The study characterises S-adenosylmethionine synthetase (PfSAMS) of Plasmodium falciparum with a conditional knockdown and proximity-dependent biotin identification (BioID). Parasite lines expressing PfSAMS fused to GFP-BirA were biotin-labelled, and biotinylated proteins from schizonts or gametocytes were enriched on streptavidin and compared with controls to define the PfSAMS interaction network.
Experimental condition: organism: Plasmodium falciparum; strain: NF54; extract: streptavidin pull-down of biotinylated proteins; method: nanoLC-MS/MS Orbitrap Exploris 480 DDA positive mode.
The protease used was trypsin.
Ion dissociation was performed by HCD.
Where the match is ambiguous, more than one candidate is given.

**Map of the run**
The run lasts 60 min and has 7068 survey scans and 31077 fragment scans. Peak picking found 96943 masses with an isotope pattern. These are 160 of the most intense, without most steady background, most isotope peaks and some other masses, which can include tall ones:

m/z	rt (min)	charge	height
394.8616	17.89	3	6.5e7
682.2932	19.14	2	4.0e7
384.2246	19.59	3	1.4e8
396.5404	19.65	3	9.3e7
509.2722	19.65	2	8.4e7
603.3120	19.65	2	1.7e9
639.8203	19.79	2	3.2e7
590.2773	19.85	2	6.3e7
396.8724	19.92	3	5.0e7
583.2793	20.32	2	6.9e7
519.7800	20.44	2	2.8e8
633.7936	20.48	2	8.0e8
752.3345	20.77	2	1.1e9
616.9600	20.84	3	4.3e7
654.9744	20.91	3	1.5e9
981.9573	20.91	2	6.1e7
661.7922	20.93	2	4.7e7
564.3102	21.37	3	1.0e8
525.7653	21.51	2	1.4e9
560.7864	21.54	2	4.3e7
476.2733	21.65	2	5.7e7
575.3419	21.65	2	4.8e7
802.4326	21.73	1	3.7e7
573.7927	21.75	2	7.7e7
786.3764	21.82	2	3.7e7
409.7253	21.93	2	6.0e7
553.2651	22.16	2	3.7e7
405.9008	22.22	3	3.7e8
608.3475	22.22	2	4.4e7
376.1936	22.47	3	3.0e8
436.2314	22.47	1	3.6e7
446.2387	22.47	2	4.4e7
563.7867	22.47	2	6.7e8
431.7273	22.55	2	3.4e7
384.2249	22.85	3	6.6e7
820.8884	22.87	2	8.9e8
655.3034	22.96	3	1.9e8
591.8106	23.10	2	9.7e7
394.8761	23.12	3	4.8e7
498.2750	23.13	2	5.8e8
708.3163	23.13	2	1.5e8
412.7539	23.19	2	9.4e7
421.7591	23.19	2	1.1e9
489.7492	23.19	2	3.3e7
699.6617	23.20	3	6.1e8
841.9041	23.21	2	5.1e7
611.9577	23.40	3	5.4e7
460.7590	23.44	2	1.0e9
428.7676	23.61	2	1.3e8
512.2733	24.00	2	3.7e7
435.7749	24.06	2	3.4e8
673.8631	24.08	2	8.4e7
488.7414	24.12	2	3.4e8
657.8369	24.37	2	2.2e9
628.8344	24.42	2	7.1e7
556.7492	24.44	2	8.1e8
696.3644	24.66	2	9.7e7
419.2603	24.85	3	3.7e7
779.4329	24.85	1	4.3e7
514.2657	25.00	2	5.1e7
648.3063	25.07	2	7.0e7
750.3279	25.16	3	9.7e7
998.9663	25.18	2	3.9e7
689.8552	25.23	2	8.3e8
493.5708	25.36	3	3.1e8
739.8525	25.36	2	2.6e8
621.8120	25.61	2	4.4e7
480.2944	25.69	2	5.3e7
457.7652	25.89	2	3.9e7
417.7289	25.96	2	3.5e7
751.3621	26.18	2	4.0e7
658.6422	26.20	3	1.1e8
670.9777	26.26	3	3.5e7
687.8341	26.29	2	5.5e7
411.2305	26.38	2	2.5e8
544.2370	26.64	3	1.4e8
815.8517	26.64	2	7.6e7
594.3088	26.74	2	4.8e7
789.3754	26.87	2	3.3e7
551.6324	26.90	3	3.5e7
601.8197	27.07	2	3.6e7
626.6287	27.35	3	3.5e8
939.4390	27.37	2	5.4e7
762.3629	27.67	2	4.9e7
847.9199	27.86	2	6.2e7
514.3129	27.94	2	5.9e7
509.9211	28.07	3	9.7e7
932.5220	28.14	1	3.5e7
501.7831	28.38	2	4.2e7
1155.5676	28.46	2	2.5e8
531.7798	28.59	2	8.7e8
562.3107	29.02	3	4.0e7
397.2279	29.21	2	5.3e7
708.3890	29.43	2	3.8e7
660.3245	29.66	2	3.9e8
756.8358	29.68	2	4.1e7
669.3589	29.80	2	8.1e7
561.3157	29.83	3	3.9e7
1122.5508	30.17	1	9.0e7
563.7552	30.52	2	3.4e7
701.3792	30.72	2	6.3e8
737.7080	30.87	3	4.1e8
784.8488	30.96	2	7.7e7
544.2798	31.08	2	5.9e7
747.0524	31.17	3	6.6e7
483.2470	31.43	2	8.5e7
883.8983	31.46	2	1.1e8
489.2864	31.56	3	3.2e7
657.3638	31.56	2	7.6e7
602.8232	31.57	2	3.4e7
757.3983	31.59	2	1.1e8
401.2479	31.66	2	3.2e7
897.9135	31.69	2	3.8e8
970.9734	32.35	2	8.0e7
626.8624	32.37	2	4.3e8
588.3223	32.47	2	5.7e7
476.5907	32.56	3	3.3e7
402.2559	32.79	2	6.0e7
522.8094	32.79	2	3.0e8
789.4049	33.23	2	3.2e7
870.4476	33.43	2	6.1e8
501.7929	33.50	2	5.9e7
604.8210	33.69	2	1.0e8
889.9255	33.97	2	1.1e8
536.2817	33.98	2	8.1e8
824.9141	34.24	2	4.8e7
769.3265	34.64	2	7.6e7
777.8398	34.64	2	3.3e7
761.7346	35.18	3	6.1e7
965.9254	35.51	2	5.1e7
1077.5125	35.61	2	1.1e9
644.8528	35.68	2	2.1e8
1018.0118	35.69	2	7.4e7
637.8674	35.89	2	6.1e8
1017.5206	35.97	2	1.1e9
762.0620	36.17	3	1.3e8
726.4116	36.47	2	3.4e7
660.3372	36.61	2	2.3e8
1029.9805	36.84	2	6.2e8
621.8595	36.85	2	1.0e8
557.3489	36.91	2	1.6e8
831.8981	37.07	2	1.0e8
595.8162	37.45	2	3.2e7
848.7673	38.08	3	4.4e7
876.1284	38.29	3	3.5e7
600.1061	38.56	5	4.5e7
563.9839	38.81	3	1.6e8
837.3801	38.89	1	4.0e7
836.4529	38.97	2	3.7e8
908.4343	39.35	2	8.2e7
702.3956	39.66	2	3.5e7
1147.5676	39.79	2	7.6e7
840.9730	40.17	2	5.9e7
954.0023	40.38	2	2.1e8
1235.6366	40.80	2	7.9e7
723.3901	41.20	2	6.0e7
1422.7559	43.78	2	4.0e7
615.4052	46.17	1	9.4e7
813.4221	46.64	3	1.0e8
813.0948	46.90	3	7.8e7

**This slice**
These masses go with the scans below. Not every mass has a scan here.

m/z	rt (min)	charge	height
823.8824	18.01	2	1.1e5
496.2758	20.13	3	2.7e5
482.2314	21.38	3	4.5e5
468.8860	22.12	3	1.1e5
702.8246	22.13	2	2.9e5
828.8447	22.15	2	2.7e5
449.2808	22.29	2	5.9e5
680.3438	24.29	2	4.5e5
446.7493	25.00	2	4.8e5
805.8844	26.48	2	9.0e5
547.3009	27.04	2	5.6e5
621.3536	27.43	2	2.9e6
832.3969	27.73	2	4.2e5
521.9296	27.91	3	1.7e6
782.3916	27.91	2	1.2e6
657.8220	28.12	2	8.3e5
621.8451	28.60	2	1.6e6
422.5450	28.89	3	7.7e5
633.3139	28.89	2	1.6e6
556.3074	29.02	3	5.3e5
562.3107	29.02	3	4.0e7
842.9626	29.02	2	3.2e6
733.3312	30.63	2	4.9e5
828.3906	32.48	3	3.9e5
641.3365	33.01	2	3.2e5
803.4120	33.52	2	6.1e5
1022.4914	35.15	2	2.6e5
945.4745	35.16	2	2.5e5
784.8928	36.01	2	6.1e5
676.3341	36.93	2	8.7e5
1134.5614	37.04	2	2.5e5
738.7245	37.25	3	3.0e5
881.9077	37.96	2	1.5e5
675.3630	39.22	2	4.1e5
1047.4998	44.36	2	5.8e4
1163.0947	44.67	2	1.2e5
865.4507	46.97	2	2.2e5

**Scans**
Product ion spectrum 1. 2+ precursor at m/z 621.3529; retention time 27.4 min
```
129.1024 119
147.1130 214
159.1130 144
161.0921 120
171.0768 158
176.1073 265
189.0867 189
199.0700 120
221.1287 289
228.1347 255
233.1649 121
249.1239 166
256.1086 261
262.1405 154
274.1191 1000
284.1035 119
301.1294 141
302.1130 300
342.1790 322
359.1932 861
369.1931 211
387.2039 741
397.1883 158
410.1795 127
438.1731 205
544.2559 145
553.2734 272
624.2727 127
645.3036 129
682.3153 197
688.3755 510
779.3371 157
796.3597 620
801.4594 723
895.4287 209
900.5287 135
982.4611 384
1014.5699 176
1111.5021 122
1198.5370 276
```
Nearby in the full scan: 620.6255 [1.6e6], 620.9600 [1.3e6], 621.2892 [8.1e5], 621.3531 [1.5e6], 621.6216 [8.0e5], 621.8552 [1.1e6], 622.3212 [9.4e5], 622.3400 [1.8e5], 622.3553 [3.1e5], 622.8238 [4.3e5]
Match: LNNVLSAVQGAR
Assignment confidence: 90%
Fragment annotation: {"b2": 228.1347, "b3": 342.1790, "y7": 688.3755, "y8": 801.4594, "y9": 900.5287, "y10": 1014.5699}

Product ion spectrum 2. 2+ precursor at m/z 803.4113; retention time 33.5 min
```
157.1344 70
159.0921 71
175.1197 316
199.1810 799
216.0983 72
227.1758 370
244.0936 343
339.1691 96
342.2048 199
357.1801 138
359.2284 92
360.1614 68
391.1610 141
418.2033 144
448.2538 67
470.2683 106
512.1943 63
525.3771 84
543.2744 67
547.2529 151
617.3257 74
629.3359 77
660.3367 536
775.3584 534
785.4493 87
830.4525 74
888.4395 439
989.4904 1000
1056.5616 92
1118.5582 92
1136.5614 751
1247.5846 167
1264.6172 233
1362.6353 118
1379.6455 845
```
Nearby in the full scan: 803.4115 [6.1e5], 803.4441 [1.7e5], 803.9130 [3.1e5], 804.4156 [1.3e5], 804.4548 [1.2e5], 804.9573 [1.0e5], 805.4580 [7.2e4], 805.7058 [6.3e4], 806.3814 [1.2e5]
Match: IIDQFTIDLENER
Assignment confidence: 99%
Fragment annotation: {"y1": 175.1197, "a2": 199.1810, "int(DQ-CO)": 216.0983, "b2": 227.1758, "int(DQ)": 244.0936, "b3": 342.2048, "int(IDQ)": 357.1801, "int(DQF)": 391.1610, "y3": 418.2033, "b4": 470.2683, "y4": 547.2529, "b5": 617.3257, "y5": 660.3367, "y6": 775.3584, "y7": 888.4395, "y8": 989.4904, "y9-H2O": 1118.5582, "y9": 1136.5614, "y10-NH3": 1247.5846, "y10": 1264.6172, "y11-NH3": 1362.6353, "y11": 1379.6455}

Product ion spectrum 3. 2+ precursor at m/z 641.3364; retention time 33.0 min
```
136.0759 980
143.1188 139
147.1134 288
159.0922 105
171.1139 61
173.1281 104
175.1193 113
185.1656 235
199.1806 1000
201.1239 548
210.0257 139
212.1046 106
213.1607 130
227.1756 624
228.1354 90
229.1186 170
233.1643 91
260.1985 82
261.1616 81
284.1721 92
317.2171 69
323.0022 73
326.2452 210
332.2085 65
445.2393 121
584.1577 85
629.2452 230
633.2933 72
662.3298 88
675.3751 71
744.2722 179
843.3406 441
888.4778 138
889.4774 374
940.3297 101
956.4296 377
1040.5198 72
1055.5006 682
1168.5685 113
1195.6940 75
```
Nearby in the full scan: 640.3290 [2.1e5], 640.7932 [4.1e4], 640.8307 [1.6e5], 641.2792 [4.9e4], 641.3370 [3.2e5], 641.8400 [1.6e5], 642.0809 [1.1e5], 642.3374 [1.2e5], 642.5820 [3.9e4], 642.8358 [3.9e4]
Match: ILVC(+57.02)DSKSFGR
Assignment confidence: 90%
Fragment annotation: {"y1": 175.1193, "a2": 199.1806, "b2": 227.1756, "b3": 326.2452, "y8": 956.4296, "y9": 1055.5006, "y10": 1168.5685}

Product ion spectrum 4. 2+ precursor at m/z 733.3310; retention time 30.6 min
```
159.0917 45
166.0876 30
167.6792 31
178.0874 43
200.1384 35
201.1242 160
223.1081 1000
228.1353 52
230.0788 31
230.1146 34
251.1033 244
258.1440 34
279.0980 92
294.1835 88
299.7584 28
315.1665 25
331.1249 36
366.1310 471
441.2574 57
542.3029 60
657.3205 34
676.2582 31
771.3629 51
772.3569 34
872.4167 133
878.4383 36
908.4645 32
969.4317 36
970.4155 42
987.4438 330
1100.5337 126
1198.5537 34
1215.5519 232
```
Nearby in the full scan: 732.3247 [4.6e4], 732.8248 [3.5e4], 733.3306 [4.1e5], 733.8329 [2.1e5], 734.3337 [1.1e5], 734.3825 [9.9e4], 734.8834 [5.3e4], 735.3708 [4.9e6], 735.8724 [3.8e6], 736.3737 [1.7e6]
Match: SYDIDTNDTFFK
Assignment confidence: 99%
Fragment annotation: {"a2": 223.1081, "int(ND)": 230.0788, "b2": 251.1033, "int(YD)": 279.0980, "y2": 294.1835, "int(DTN)": 331.1249, "b3": 366.1310, "y3": 441.2574, "y4": 542.3029, "y5": 657.3205, "y6": 771.3629, "y7": 872.4167, "y8-H2O": 969.4317, "y8-NH3": 970.4155, "y8": 987.4438, "y9": 1100.5337, "y10": 1215.5519}

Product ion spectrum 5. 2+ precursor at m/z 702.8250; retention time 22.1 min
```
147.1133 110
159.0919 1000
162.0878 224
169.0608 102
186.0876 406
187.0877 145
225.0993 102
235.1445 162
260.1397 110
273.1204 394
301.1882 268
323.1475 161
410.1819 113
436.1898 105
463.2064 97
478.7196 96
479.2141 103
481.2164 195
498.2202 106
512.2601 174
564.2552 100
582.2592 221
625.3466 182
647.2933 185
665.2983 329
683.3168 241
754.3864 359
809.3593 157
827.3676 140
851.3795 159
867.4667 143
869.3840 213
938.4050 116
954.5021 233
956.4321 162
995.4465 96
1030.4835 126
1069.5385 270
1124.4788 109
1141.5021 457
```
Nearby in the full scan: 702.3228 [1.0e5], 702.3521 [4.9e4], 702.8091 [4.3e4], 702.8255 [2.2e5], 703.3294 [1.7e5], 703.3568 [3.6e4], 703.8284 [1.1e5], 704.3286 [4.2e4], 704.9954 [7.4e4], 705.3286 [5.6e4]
Match: DGYDSIEIAHER
Assignment confidence: 99%
Fragment annotation: {"y4": 512.2601, "y5": 625.3466, "y6": 754.3864, "y7": 867.4667, "y8": 954.5021, "y9": 1069.5385}

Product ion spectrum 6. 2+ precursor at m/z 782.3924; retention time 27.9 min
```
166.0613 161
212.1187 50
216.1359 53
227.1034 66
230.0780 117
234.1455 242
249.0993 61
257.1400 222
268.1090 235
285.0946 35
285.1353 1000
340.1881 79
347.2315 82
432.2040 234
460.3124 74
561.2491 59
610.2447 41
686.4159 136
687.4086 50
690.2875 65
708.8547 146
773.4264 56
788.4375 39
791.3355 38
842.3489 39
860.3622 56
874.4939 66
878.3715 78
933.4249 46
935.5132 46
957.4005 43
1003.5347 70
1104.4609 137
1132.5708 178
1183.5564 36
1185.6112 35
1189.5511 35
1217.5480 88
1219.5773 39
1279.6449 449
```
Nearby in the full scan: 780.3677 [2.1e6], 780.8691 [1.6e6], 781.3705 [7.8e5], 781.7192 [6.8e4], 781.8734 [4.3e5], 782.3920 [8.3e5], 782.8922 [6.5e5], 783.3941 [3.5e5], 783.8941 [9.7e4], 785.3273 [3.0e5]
Match: FHFEETSPELISK
Assignment confidence: 99%
Fragment annotation: {"y2-H2O": 216.1359, "int(PE)": 227.1034, "y2": 234.1455, "a2": 257.1400, "b2": 285.1353, "int(PEL)": 340.1881, "y3": 347.2315, "b3": 432.2040, "y4": 460.3124, "b4": 561.2491, "y6": 686.4159, "b5": 690.2875, "y12++": 708.8547, "y7": 773.4264, "b6": 791.3355, "b7-H2O": 860.3622, "y8": 874.4939, "b7": 878.3715, "b8-H2O": 957.4005, "y9": 1003.5347, "b9": 1104.4609, "y10": 1132.5708, "a10": 1189.5511, "b10": 1217.5480, "y11": 1279.6449}

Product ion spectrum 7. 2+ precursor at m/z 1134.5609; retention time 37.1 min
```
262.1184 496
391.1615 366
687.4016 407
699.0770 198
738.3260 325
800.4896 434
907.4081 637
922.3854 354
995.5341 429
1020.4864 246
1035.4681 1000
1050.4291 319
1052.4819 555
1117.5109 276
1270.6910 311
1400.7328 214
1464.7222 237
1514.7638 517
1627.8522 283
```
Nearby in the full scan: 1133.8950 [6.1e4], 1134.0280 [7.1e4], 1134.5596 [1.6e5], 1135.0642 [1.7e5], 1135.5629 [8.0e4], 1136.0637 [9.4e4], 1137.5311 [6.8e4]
Match: FNESYLDEQNDIINEALIK
Assignment confidence: 90%
Fragment annotation: {"b2": 262.1184, "b3": 391.1615, "y6": 687.4016, "y7": 800.4896, "y11": 1270.6910, "y13": 1514.7638, "y14": 1627.8522}

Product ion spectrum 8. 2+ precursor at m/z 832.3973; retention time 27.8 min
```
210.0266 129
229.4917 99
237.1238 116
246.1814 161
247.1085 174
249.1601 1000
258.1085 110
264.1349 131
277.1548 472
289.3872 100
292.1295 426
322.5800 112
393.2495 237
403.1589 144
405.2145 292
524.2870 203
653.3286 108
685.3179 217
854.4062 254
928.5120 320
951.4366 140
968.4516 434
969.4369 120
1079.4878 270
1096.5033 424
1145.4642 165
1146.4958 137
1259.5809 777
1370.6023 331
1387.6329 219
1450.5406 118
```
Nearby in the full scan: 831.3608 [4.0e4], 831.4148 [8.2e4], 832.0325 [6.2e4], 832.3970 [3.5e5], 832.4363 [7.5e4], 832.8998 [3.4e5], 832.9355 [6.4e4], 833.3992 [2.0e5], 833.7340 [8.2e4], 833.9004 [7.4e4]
Match: LYQYQNNTDMFVK
Assignment confidence: 99%
Fragment annotation: {"y2": 246.1814, "a2": 249.1601, "int(YQ-CO)": 264.1349, "b2": 277.1548, "int(YQ)": 292.1295, "y3": 393.2495, "b3": 405.2145, "y4": 524.2870, "y11-H2O++": 685.3179, "y7": 854.4062, "y8": 968.4516, "y9-NH3": 1079.4878, "y9": 1096.5033, "y10": 1259.5809, "y11-NH3": 1370.6023, "y11": 1387.6329}

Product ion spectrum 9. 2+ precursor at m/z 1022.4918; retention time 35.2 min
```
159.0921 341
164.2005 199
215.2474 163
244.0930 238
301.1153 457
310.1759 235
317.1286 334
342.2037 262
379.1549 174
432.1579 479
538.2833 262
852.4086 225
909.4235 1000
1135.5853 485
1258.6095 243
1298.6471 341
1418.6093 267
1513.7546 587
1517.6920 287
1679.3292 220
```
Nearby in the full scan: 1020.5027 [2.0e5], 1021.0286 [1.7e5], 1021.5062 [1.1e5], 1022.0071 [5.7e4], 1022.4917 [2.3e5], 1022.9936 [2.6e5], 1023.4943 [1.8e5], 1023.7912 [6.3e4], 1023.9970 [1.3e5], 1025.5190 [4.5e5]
Match: MGQDVSQYIIGNAEDIYK
Assignment confidence: 99%
Fragment annotation: {"int(QD)": 244.0930, "int(GQD)": 301.1153, "y2": 310.1759, "b3": 317.1286, "b4": 432.1579, "y4": 538.2833, "y7": 852.4086, "y8": 909.4235, "y10": 1135.5853, "y11": 1298.6471, "y13": 1513.7546}

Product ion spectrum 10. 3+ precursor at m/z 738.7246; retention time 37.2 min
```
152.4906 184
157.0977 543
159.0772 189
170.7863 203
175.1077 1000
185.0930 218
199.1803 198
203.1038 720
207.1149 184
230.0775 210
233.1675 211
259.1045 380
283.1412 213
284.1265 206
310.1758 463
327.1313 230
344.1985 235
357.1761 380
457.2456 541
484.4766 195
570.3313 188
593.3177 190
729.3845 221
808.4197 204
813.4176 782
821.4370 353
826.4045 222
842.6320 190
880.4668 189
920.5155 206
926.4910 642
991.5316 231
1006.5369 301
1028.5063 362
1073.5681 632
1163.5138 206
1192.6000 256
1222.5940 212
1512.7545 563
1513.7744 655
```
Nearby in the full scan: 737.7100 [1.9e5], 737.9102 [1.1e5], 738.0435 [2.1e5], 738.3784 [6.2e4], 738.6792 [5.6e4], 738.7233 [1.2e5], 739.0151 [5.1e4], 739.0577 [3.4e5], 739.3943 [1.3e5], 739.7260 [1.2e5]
Match: TTGSNIKPNDIFINEIFYK
Assignment confidence: 99%
Fragment annotation: {"int(TG)": 159.0772, "a2": 175.1077, "b2-H2O": 185.0930, "b2": 203.1038, "int(ND)": 230.0775, "int(GSN)": 259.1045, "y2": 310.1758, "int(PND)": 327.1313, "int(INE)": 357.1761, "y3": 457.2456, "y4": 570.3313, "y6": 813.4176, "y7": 926.4910, "y17++": 1006.5369, "b10": 1028.5063, "y8": 1073.5681}

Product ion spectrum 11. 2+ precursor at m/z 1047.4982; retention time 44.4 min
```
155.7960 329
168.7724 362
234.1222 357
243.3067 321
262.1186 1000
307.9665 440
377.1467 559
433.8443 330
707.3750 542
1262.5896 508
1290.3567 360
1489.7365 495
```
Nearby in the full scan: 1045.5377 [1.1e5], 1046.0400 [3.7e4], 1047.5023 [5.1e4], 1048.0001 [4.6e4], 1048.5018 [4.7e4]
Match: NFDVQNIYNFMGFNELK via the M+1 peak
Assignment confidence: 90%
Fragment annotation: {"a2": 234.1222, "b2": 262.1186, "b3": 377.1467, "y6": 707.3750, "y10": 1262.5896}

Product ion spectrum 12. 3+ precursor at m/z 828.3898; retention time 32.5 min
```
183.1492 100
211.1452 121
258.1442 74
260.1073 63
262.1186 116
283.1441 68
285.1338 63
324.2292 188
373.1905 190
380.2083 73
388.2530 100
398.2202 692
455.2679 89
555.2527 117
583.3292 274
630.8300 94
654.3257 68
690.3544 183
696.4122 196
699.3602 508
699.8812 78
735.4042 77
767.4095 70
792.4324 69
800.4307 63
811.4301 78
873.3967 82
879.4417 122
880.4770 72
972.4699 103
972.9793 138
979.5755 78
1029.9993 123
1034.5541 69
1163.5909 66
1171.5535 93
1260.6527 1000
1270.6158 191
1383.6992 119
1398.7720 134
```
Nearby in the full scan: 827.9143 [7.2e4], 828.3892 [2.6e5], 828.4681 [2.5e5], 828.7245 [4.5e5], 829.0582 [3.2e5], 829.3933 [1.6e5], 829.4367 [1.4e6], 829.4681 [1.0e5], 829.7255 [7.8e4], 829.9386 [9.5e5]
Match: GGFYDGEC(+57.02)GAAPNHAVILVGYGMK
Assignment confidence: 90%
Fragment annotation: {"b3": 262.1186, "y5": 555.2527, "y6": 654.3257, "y13++": 699.8812, "y14++": 735.4042, "y7": 767.4095, "y17++": 879.4417, "y19++": 972.4699, "y19++ 13C": 972.9793, "y9": 979.5755, "y20++": 1029.9993, "y13": 1398.7720}

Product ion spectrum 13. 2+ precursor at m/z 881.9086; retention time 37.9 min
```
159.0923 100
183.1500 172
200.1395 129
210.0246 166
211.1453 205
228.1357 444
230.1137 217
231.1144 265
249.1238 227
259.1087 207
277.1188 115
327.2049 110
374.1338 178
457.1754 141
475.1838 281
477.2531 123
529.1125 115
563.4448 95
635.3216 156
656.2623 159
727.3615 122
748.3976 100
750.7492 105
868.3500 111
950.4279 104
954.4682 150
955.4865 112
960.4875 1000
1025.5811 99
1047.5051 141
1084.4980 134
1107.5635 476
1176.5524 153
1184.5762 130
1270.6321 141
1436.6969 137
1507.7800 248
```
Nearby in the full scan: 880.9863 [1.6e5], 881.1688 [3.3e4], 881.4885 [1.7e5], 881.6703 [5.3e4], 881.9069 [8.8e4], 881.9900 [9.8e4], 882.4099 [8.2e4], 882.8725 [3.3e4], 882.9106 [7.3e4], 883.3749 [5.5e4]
Match: EFDTYFPDISAC(+57.02)LGK
Assignment confidence: 99%
Fragment annotation: {"a2": 249.1238, "b2-H2O": 259.1087, "b2": 277.1188, "b3-H2O": 374.1338, "b4-H2O": 475.1838, "y4": 477.2531, "y6": 635.3216, "b5": 656.2623, "y7": 748.3976, "y9": 960.4875, "y10": 1107.5635, "y11": 1270.6321}

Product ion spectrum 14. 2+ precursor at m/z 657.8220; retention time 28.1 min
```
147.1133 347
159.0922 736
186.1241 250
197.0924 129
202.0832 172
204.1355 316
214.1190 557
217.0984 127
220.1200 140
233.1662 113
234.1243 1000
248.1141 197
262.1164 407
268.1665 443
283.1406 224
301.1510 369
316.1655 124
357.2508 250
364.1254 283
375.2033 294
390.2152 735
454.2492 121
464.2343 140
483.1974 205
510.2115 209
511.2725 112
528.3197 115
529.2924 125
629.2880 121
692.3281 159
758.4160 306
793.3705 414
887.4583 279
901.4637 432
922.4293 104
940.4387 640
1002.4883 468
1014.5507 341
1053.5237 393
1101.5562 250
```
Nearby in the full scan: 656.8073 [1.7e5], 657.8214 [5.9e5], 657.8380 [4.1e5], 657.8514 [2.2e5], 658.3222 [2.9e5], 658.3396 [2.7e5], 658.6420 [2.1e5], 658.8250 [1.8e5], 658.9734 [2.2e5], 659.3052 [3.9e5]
Match: NFLFTNNTTDK
Assignment confidence: 99%
Fragment annotation: {"y1": 147.1133, "a2": 234.1243, "b2": 262.1164, "b3": 375.2033, "y4": 464.2343, "y6": 692.3281, "y7": 793.3705, "y8-H2O": 922.4293, "y8": 940.4387, "y9": 1053.5237}
Another precursor seems to contribute: VNVDEVGGEALGR [z=2] - b2 214.1190, y8 758.4160, y9 887.4583, y10 1002.4883, y11 1101.5562

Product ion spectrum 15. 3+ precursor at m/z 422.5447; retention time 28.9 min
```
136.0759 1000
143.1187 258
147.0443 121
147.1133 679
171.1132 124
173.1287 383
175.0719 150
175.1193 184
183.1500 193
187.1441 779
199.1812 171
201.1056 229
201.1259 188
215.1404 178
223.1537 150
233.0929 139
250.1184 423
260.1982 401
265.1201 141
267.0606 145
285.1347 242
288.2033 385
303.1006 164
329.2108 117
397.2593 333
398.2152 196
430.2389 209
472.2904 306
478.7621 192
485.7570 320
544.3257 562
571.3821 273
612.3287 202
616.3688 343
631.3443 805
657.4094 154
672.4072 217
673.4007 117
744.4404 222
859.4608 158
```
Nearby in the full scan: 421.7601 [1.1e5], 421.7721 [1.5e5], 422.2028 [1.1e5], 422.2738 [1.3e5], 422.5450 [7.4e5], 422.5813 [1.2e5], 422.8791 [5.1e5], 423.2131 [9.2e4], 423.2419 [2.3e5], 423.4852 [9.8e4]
Match: NYEDSLFHIK
Assignment confidence: 99%
Fragment annotation: {"imm. Y": 136.0759, "y1": 147.1133, "a2": 250.1184, "y2": 260.1982, "y5++": 329.2108, "y3": 397.2593, "y7++": 430.2389, "y8-H2O++": 485.7570, "y4": 544.3257, "y5": 657.4094, "y6": 744.4404, "y7": 859.4608}

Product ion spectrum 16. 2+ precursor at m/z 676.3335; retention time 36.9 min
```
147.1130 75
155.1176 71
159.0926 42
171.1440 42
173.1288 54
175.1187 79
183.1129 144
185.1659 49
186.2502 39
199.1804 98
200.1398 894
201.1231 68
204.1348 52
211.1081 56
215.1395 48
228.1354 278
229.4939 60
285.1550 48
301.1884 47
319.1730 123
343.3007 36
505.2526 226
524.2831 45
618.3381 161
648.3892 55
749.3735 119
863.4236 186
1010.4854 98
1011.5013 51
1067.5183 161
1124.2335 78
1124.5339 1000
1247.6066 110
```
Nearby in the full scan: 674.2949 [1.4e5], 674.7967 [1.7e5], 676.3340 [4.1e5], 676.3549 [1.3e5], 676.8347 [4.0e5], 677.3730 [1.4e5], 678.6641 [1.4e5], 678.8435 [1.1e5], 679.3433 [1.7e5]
Match: NLGGFNMLWSGR
Assignment confidence: 99%
Fragment annotation: {"imm. W": 159.0926, "y1": 175.1187, "a2": 200.1398, "b2-NH3": 211.1081, "b2": 228.1354, "b3": 285.1550, "y3": 319.1730, "y4": 505.2526, "y5": 618.3381, "y6": 749.3735, "y7": 863.4236, "y8": 1010.4854, "y9": 1067.5183, "y10": 1124.5339}

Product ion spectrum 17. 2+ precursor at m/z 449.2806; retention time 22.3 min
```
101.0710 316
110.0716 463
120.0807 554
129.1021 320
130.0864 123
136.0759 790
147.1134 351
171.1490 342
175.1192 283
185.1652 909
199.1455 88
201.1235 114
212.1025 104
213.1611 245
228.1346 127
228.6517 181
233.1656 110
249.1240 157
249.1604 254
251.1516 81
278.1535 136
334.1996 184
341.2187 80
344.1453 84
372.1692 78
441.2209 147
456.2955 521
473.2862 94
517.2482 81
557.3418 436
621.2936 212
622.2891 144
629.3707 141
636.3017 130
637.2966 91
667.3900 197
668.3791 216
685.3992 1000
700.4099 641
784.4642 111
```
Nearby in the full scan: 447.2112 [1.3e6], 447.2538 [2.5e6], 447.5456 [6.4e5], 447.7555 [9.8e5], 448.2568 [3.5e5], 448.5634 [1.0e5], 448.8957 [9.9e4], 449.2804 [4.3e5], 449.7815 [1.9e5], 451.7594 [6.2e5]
Match: none found

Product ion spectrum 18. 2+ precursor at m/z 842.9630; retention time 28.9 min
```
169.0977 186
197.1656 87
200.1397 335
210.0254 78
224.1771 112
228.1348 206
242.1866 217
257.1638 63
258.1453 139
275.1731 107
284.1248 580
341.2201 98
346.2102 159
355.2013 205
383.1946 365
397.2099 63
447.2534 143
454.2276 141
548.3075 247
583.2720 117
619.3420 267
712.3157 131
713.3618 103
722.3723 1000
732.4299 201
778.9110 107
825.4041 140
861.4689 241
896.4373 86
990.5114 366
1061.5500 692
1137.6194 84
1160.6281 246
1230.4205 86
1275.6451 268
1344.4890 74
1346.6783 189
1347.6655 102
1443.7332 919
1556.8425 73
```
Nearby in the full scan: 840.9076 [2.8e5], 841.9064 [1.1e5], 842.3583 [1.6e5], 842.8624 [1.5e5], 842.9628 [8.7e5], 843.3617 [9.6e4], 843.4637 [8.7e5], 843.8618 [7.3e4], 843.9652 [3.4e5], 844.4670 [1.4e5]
Match: KLPADVAEELATTAQK
Assignment confidence: 99%
Fragment annotation: {"int(PA)": 169.0977, "b2-H2O": 224.1771, "b2": 242.1866, "y2-H2O": 257.1638, "y2-NH3": 258.1453, "y2": 275.1731, "int(PAD)": 284.1248, "y3": 346.2102, "int(PADV)": 383.1946, "int(LPAD)": 397.2099, "y4": 447.2534, "int(PADVA)": 454.2276, "y5": 548.3075, "int(PADVAE)": 583.2720, "y6": 619.3420, "y14-H2O++": 713.3618, "y14++": 722.3723, "y7": 732.4299, "y15++": 778.9110, "y8": 861.4689, "y9": 990.5114, "y10": 1061.5500, "b11": 1137.6194, "y11": 1160.6281, "y12": 1275.6451, "y13": 1346.6783, "y14": 1443.7332, "y15": 1556.8425}

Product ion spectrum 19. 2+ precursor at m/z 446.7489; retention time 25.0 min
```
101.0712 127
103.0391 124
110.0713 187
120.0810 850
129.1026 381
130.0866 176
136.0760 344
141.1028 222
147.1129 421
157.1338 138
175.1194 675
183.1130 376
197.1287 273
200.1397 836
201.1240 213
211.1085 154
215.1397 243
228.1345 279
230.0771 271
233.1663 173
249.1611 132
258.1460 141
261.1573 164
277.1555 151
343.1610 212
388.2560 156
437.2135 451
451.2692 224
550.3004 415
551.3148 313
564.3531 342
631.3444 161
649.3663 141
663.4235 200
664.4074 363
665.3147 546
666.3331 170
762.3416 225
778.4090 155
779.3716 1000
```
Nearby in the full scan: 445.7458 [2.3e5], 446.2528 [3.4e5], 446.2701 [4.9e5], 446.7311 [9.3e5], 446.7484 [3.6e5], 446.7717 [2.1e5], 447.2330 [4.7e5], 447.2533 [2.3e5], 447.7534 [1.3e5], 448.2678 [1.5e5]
Match: NDVIYLR
Assignment confidence: 95%
Fragment annotation: {"imm. Y": 136.0760, "y1": 175.1194, "b2": 230.0771, "y3": 451.2692, "y4": 564.3531, "y5": 663.4235}

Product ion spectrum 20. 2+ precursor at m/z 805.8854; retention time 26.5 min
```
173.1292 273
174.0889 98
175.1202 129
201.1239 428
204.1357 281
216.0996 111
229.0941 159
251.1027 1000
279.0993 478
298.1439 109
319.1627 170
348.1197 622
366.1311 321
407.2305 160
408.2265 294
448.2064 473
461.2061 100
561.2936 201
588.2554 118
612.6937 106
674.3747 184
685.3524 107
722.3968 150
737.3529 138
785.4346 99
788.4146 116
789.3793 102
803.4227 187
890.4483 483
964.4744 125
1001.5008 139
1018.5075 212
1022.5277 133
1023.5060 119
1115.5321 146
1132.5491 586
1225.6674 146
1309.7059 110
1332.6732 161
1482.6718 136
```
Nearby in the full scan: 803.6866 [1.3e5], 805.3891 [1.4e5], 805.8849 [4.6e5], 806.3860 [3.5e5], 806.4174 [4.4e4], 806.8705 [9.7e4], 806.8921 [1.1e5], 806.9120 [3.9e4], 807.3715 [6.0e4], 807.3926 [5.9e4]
Match: DYSINQSELIEDGK
Assignment confidence: 99%
Fragment annotation: {"int(SI-CO)": 173.1292, "int(SI)": 201.1239, "y2": 204.1357, "int(QS)": 216.0996, "a2": 251.1027, "b2": 279.0993, "y3": 319.1627, "b3-H2O": 348.1197, "b3": 366.1311, "y4": 448.2064, "b4-H2O": 461.2061, "y5": 561.2936, "y6": 674.3747, "y7": 803.4227, "y8": 890.4483, "y9": 1018.5075, "y10-NH3": 1115.5321, "y10": 1132.5491, "y12": 1332.6732}

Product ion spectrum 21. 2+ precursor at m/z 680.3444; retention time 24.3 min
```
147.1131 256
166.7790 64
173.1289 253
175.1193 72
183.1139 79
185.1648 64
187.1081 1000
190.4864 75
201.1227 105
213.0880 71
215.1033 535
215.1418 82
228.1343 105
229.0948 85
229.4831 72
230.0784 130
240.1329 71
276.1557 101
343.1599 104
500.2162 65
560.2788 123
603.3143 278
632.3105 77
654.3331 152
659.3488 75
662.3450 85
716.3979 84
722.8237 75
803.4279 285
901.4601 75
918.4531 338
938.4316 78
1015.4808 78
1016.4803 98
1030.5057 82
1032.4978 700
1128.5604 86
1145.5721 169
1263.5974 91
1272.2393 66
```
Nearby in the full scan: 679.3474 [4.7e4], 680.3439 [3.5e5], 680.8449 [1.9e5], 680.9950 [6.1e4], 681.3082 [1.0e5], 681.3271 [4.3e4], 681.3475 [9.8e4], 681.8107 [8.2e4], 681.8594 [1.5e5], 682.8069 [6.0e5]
Match: DVINDSINNVEK
Assignment confidence: 99%
Fragment annotation: {"y1": 147.1131, "int(SI-CO)": 173.1289, "int(SI-H2O)": 183.1139, "a2": 187.1081, "int(SI)": 201.1227, "b2": 215.1033, "int(IN)": 228.1343, "int(NN)": 229.0948, "int(ND)": 230.0784, "y2": 276.1557, "int(IND)": 343.1599, "y5": 603.3143, "y6": 716.3979, "y7": 803.4279, "y8": 918.4531, "y9-NH3": 1015.4808, "y9-NH3 13C": 1016.4803, "y9": 1032.4978, "y10-NH3": 1128.5604, "y10": 1145.5721}

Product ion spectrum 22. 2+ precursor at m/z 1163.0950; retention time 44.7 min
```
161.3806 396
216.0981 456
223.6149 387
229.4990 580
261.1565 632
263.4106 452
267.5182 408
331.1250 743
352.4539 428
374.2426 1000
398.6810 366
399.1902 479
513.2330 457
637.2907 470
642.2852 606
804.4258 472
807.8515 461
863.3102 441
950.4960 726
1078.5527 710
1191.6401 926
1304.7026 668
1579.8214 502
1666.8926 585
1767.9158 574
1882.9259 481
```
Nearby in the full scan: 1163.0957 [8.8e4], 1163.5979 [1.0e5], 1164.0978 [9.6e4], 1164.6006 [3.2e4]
Match: QSDINTSFQLIQNSFDILNK
Assignment confidence: 98%
Fragment annotation: {"b2": 216.0981, "y2": 261.1565, "b3": 331.1250, "y3": 374.2426, "y8": 950.4960, "y9": 1078.5527, "y10": 1191.6401, "y14": 1666.8926, "y15": 1767.9158}

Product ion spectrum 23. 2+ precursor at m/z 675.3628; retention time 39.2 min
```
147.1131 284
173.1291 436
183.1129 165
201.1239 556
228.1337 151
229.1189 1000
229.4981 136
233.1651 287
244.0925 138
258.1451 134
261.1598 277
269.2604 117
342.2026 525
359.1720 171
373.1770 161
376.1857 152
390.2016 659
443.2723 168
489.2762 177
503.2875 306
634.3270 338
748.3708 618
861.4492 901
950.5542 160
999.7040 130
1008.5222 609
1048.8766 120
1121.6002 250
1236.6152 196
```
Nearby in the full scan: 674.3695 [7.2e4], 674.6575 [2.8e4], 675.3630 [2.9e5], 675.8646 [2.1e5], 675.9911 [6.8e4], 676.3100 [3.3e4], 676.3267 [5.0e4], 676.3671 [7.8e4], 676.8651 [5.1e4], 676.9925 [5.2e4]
Match: IDLFINMINEK
Assignment confidence: 99%
Fragment annotation: {"y1": 147.1131, "a2": 201.1239, "int(IN)": 228.1337, "b2": 229.1189, "int(LF-CO)": 233.1651, "int(NE)": 244.0925, "y2-H2O": 258.1451, "int(LF)": 261.1598, "b3": 342.2026, "y3-NH3": 373.1770, "int(DLF)": 376.1857, "y3": 390.2016, "b4": 489.2762, "y4": 503.2875, "y5": 634.3270, "y6": 748.3708, "y7": 861.4492, "y8": 1008.5222, "y9": 1121.6002, "y10": 1236.6152}

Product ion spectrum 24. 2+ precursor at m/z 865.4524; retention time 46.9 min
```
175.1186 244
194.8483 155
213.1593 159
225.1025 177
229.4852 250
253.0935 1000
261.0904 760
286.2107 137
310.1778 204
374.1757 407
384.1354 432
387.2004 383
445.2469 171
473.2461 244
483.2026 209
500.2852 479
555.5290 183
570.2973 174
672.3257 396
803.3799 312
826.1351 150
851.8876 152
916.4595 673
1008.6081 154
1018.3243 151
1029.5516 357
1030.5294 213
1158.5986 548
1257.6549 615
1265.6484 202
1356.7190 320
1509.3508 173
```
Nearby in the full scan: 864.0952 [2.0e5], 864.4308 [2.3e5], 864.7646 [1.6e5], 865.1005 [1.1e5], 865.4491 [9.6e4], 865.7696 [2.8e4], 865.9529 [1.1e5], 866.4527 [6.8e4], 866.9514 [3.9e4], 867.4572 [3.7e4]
Match: MEIVVELLMGDIPDR
Assignment confidence: 99%
Fragment annotation: {"y1": 175.1186, "int(IV)": 213.1593, "b2": 261.0904, "b3": 374.1757, "y3": 387.2004, "a4": 445.2469, "b4": 473.2461, "y4": 500.2852, "y6": 672.3257, "y7": 803.3799, "y8": 916.4595, "y9": 1029.5516, "y10": 1158.5986, "y11": 1257.6549, "y12": 1356.7190}

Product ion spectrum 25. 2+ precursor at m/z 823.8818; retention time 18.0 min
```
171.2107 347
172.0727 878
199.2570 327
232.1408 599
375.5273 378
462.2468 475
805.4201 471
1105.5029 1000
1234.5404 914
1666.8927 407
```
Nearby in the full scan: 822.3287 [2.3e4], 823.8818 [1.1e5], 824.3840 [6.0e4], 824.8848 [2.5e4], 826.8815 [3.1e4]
Match: GNIQEGNETNQMVGR
Assignment confidence: 90%
Fragment annotation: {"b2": 172.0727, "y2": 232.1408, "y4": 462.2468, "y10": 1105.5029, "y11": 1234.5404}

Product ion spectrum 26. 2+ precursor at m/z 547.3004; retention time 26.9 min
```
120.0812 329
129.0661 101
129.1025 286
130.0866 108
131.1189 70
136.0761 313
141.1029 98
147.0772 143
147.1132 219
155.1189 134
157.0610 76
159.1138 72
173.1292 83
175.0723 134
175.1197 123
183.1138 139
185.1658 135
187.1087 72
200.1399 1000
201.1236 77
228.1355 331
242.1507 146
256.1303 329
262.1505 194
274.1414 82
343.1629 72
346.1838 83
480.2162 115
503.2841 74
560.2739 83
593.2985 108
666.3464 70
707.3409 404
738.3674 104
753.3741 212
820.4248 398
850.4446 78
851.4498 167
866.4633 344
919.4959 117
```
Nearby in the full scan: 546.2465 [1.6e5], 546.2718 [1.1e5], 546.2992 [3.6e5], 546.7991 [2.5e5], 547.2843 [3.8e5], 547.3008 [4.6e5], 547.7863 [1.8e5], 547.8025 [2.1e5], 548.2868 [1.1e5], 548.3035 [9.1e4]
Match: NILSYENIK
Assignment confidence: 99%
Fragment annotation: {"y1-H2O": 129.1025, "y1-NH3": 130.0866, "imm. Y": 136.0761, "y1": 147.1132, "a2": 200.1399, "b2": 228.1355, "y4": 503.2841, "y5": 666.3464, "y6": 753.3741, "y7": 866.4633}
Another precursor seems to contribute: SSVINLDMSK [z=2] - b2 175.0723, b3 274.1414, y4 480.2162, y5 593.2985, y6 707.3409, y7 820.4248, y8 919.4959

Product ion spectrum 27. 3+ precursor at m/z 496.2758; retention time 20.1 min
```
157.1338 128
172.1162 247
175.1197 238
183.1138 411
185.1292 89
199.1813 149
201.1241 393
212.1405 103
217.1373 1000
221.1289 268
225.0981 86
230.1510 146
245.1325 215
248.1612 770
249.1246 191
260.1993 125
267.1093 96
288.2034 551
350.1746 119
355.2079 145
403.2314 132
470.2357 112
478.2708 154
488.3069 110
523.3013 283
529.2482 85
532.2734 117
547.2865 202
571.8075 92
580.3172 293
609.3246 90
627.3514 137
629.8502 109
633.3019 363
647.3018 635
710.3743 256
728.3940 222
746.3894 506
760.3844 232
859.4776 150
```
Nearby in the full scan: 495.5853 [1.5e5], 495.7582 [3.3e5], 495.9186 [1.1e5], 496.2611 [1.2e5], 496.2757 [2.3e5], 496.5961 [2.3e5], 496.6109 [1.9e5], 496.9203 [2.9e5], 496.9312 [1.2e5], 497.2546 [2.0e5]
Match: EVVNSENKVEVIK
Assignment confidence: 80%
Close rivals: other [20%]
Fragment annotation: {"a2": 201.1241, "y2": 260.1993, "y4": 488.3069, "y9++": 523.3013, "y10-NH3++": 571.8075, "y10++": 580.3172, "y11++": 629.8502}

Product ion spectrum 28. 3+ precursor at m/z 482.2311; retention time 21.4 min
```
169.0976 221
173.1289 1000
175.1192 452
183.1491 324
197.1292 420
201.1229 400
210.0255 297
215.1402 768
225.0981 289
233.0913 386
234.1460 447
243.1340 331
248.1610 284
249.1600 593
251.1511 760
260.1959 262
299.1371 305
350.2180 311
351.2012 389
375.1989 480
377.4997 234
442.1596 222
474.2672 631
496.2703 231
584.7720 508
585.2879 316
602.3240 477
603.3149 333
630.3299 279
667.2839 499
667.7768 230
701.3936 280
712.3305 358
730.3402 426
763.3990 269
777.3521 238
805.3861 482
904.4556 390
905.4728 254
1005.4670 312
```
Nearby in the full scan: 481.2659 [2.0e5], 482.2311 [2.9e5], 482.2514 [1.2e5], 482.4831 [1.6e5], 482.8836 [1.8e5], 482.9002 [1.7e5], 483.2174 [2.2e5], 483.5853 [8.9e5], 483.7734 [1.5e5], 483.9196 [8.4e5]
Match: IYYDIHNEYSK
Assignment confidence: 98%
Fragment annotation: {"y2": 234.1460, "a2": 249.1600, "y9++": 584.7720, "y6": 777.3521, "b6": 805.3861, "y8": 1005.4670}

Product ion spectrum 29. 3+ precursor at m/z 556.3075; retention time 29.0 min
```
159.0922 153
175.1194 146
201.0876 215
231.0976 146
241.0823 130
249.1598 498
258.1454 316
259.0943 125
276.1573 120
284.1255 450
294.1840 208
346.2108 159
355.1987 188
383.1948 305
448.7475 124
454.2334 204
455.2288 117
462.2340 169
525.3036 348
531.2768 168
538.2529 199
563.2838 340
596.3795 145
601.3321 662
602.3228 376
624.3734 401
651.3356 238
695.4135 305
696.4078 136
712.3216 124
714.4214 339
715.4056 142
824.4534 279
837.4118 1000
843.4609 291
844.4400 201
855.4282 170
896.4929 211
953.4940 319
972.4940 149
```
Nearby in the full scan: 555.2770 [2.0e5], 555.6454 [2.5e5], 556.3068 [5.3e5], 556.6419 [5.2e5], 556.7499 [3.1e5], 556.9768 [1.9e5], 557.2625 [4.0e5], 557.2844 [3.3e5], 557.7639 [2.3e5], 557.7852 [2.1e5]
Match: KLPADVAEELAT(-18.01)TAQK
Assignment confidence: 20%
Close rivals: KLPADVAEELATT(-18.01)AQK [20%]; other [60%]
Fragment annotation for the first candidate: {"int(AE)": 201.0876, "int(EE-CO)": 231.0976, "int(EE-H2O)": 241.0823, "y2-NH3": 258.1454, "int(EE)": 259.0943, "int(PAD)": 284.1255, "y3": 346.2108, "int(PADV)": 383.1948, "int(PADVA)": 454.2334, "b5": 525.3036, "a6": 596.3795, "y6": 601.3321, "b12-NH3++": 602.3228, "b6": 624.3734, "b7": 695.4135, "y7-H2O": 696.4078, "y7": 714.4214, "b8": 824.4534, "y8": 843.4609, "b9": 953.4940, "y9": 972.4940}

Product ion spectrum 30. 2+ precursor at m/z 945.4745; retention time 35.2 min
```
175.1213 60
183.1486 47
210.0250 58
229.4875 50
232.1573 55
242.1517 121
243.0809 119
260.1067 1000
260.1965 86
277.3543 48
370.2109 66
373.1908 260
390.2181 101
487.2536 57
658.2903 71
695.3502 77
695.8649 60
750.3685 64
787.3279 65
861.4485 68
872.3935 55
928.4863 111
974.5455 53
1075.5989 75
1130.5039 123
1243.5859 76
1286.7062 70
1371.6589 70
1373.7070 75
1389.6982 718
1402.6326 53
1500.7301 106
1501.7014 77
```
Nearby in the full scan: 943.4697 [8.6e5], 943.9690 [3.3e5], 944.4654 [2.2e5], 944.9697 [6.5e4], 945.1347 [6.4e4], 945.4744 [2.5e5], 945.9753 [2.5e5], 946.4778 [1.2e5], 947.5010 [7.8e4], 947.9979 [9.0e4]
Match: MQIQPGC(+57.02)TLEETLEIK
Assignment confidence: 99%
Fragment annotation: {"int(QI)": 242.1517, "b2-NH3": 243.0809, "b2": 260.1067, "y2": 260.1965, "int(QIQ)": 370.2109, "b3": 373.1908, "int(PGC(+57.02)TLE)": 658.2903, "y12++": 695.3502, "y13-H2O++": 750.3685, "y7": 861.4485, "y8": 974.5455, "y9": 1075.5989, "y12": 1389.6982, "y13-NH3": 1500.7301, "b13": 1501.7014}

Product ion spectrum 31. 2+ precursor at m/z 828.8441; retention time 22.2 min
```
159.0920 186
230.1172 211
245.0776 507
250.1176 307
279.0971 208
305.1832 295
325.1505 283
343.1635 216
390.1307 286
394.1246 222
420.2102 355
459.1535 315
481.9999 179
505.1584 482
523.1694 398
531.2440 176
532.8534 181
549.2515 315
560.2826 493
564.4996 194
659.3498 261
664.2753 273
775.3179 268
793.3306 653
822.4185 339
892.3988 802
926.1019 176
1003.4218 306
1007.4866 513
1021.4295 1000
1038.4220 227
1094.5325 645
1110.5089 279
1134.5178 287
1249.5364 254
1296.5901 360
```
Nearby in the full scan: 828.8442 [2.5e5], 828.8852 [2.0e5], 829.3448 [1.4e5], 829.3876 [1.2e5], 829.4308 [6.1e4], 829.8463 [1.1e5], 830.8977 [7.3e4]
Match: EDYDIEVEDEN(+0.98)GTK
Assignment confidence: 99%
Fragment annotation: {"b2": 245.0776, "int(DY)": 279.0971, "y3": 305.1832, "b3-H2O": 390.1307, "int(DYD)": 394.1246, "y4": 420.2102, "b4-H2O": 505.1584, "b4": 523.1694, "y5-H2O": 531.2440, "y5": 549.2515, "y6": 664.2753, "y7-H2O": 775.3179, "y7": 793.3306, "y8": 892.3988, "y9-H2O": 1003.4218, "y9": 1021.4295, "y10": 1134.5178, "y11": 1249.5364}

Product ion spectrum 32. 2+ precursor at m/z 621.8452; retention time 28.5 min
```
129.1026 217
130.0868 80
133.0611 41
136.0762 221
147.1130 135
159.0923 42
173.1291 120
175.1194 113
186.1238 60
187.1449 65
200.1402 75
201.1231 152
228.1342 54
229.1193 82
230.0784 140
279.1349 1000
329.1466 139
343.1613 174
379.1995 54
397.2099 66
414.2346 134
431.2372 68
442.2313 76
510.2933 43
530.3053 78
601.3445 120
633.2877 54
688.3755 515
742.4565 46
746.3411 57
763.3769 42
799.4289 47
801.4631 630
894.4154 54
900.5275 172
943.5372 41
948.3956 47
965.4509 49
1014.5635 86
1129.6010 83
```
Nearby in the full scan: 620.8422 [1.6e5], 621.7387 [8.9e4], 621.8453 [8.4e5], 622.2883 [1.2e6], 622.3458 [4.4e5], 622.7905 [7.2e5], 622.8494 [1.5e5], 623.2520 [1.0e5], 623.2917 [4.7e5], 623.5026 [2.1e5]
Relative to scan 1, this peptide measures about 0.98 Da heavier. Shared peaks include scan 1's y7, y8, y9 and y10. Shifted by that mass: that scan's b2 to 229.1193, b3 to 343.1613.
Match: LN(+0.98)NVLSAVQGAR
Assignment confidence: 95%
Fragment annotation: {"y1": 175.1194, "int(VQ-CO)": 200.1402, "a2": 201.1231, "int(VQ)": 228.1342, "b2": 229.1193, "int(N(+0.98)N)": 230.0784, "int(N(+0.98)NV)": 329.1466, "b3": 343.1613, "a4": 414.2346, "y4": 431.2372, "b4": 442.2313, "y5": 530.3053, "y6": 601.3445, "y7": 688.3755, "y8": 801.4631, "y9": 900.5275, "y10": 1014.5635, "y11": 1129.6010}

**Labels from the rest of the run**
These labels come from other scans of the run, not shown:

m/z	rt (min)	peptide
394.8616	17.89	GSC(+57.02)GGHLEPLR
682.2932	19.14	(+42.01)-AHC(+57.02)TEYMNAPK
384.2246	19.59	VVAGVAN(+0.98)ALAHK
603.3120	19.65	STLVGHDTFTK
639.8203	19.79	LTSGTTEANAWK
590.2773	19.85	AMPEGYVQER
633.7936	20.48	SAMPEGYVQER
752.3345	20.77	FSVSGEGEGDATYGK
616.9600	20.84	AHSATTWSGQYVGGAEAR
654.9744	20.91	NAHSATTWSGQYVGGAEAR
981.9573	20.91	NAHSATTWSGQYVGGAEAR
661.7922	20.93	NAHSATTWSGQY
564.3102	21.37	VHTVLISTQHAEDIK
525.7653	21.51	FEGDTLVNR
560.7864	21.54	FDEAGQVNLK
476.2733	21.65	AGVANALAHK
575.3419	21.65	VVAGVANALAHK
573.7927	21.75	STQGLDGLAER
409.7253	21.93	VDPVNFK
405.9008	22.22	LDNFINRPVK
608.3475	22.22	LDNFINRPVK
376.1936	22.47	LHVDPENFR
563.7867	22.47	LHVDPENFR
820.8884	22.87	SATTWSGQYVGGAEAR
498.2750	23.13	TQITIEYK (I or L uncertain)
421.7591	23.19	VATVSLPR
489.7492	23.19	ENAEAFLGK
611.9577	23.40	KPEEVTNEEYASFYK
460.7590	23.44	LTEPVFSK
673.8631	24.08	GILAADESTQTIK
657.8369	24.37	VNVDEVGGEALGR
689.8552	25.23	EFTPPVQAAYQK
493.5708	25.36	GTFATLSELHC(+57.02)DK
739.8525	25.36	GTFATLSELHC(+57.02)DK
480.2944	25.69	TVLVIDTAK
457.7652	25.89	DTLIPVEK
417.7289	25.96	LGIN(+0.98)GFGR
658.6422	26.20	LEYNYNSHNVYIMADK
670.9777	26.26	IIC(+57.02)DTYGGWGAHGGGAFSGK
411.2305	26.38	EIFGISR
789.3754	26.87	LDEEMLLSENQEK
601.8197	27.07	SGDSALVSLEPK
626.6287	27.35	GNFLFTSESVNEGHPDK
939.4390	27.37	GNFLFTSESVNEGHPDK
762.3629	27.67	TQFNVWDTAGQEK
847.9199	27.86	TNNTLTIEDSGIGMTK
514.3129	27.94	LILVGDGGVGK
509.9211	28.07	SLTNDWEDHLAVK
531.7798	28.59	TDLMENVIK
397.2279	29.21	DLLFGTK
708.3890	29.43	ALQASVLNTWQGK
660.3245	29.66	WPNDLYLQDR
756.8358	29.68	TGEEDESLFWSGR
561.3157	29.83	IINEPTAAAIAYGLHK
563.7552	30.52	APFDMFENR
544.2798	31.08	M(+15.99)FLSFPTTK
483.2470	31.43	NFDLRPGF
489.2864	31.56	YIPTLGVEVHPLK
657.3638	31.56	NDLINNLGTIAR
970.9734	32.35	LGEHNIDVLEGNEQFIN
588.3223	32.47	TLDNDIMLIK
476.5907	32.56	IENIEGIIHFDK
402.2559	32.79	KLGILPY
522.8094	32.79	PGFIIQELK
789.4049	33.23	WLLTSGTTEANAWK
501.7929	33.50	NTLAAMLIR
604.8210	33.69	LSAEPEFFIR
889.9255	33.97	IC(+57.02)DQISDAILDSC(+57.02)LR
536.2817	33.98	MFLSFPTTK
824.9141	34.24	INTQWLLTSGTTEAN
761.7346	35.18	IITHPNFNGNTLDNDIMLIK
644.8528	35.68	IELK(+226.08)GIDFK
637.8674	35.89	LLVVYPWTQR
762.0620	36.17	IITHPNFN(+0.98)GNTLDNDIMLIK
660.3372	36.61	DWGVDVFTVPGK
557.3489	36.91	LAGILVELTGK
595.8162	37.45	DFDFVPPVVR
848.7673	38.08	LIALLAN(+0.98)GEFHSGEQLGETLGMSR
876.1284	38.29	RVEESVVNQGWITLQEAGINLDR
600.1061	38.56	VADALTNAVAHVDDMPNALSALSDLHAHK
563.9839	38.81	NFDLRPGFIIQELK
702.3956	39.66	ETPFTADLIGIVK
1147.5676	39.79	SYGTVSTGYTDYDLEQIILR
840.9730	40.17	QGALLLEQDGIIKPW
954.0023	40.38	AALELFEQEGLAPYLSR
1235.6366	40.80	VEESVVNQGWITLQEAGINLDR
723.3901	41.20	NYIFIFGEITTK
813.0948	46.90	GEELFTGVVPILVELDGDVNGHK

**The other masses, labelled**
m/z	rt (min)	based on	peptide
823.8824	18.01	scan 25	GNIQEGNETNQMVGR
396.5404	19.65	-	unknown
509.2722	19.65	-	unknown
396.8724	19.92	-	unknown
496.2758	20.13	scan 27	EVVNSENKVEVIK (uncertain)
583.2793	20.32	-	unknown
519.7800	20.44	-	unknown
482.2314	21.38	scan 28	IYYDIHNEYSK
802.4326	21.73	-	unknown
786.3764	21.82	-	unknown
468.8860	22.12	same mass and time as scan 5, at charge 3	DGYDSIEIAHER
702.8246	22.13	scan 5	DGYDSIEIAHER
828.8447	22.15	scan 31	EDYDIEVEDEN(+0.98)GTK
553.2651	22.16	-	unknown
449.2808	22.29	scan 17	unknown
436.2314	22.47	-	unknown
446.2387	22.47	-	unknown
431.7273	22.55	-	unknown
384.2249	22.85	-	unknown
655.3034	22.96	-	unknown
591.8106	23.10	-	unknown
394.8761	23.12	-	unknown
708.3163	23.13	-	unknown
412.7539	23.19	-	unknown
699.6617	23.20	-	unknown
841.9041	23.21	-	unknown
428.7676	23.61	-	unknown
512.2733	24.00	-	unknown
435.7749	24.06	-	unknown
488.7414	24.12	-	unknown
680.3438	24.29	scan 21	DVINDSINNVEK
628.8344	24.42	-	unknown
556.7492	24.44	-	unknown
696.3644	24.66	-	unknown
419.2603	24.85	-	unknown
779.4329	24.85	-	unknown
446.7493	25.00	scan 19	NDVIYLR
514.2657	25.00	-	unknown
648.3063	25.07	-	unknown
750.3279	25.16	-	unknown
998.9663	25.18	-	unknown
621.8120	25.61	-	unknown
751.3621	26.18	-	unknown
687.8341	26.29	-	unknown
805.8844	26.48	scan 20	DYSINQSELIEDGK
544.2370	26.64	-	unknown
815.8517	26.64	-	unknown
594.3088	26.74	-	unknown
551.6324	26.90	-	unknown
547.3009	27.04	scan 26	NILSYENIK
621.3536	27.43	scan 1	LNNVLSAVQGAR
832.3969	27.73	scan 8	LYQYQNNTDMFVK
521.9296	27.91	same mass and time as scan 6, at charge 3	FHFEETSPELISK
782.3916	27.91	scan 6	FHFEETSPELISK
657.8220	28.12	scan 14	NFLFTNNTTDK
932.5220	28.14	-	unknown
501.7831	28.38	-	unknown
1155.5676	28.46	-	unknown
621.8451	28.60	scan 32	LN(+0.98)NVLSAVQGAR
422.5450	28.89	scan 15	NYEDSLFHIK
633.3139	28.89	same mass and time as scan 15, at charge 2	NYEDSLFHIK
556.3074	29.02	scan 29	KLPADVAEELAT(-18.01)TAQK (only a guess)
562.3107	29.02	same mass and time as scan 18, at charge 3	KLPADVAEELATTAQK
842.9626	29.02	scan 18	KLPADVAEELATTAQK
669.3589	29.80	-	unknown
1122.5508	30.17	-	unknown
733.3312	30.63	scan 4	SYDIDTNDTFFK
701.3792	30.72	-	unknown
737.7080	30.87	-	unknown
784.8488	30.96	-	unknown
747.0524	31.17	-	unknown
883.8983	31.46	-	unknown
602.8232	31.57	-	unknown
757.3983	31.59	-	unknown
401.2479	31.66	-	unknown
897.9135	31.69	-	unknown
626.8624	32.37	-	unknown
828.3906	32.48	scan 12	GGFYDGEC(+57.02)GAAPNHAVILVGYGMK
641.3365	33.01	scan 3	ILVC(+57.02)DSKSFGR
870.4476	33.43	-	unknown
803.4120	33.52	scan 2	IIDQFTIDLENER
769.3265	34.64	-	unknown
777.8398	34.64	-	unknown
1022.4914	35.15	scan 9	MGQDVSQYIIGNAEDIYK
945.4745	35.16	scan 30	MQIQPGC(+57.02)TLEETLEIK
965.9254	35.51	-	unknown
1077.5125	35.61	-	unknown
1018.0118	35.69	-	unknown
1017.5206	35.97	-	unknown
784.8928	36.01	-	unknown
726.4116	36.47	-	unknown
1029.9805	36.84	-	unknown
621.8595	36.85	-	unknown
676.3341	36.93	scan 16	NLGGFNMLWSGR
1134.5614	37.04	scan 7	FNESYLDEQNDIINEALIK
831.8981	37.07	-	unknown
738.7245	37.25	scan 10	TTGSNIKPNDIFINEIFYK
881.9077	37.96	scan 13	EFDTYFPDISAC(+57.02)LGK
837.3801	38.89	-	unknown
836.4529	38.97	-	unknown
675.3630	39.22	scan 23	IDLFINMINEK
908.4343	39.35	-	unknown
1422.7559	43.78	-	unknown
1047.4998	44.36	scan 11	NFDVQNIYNFMGFNELK via the M+1 peak
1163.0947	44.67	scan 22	QSDINTSFQLIQNSFDILNK
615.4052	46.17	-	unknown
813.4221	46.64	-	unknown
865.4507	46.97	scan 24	MEIVVELLMGDIPDR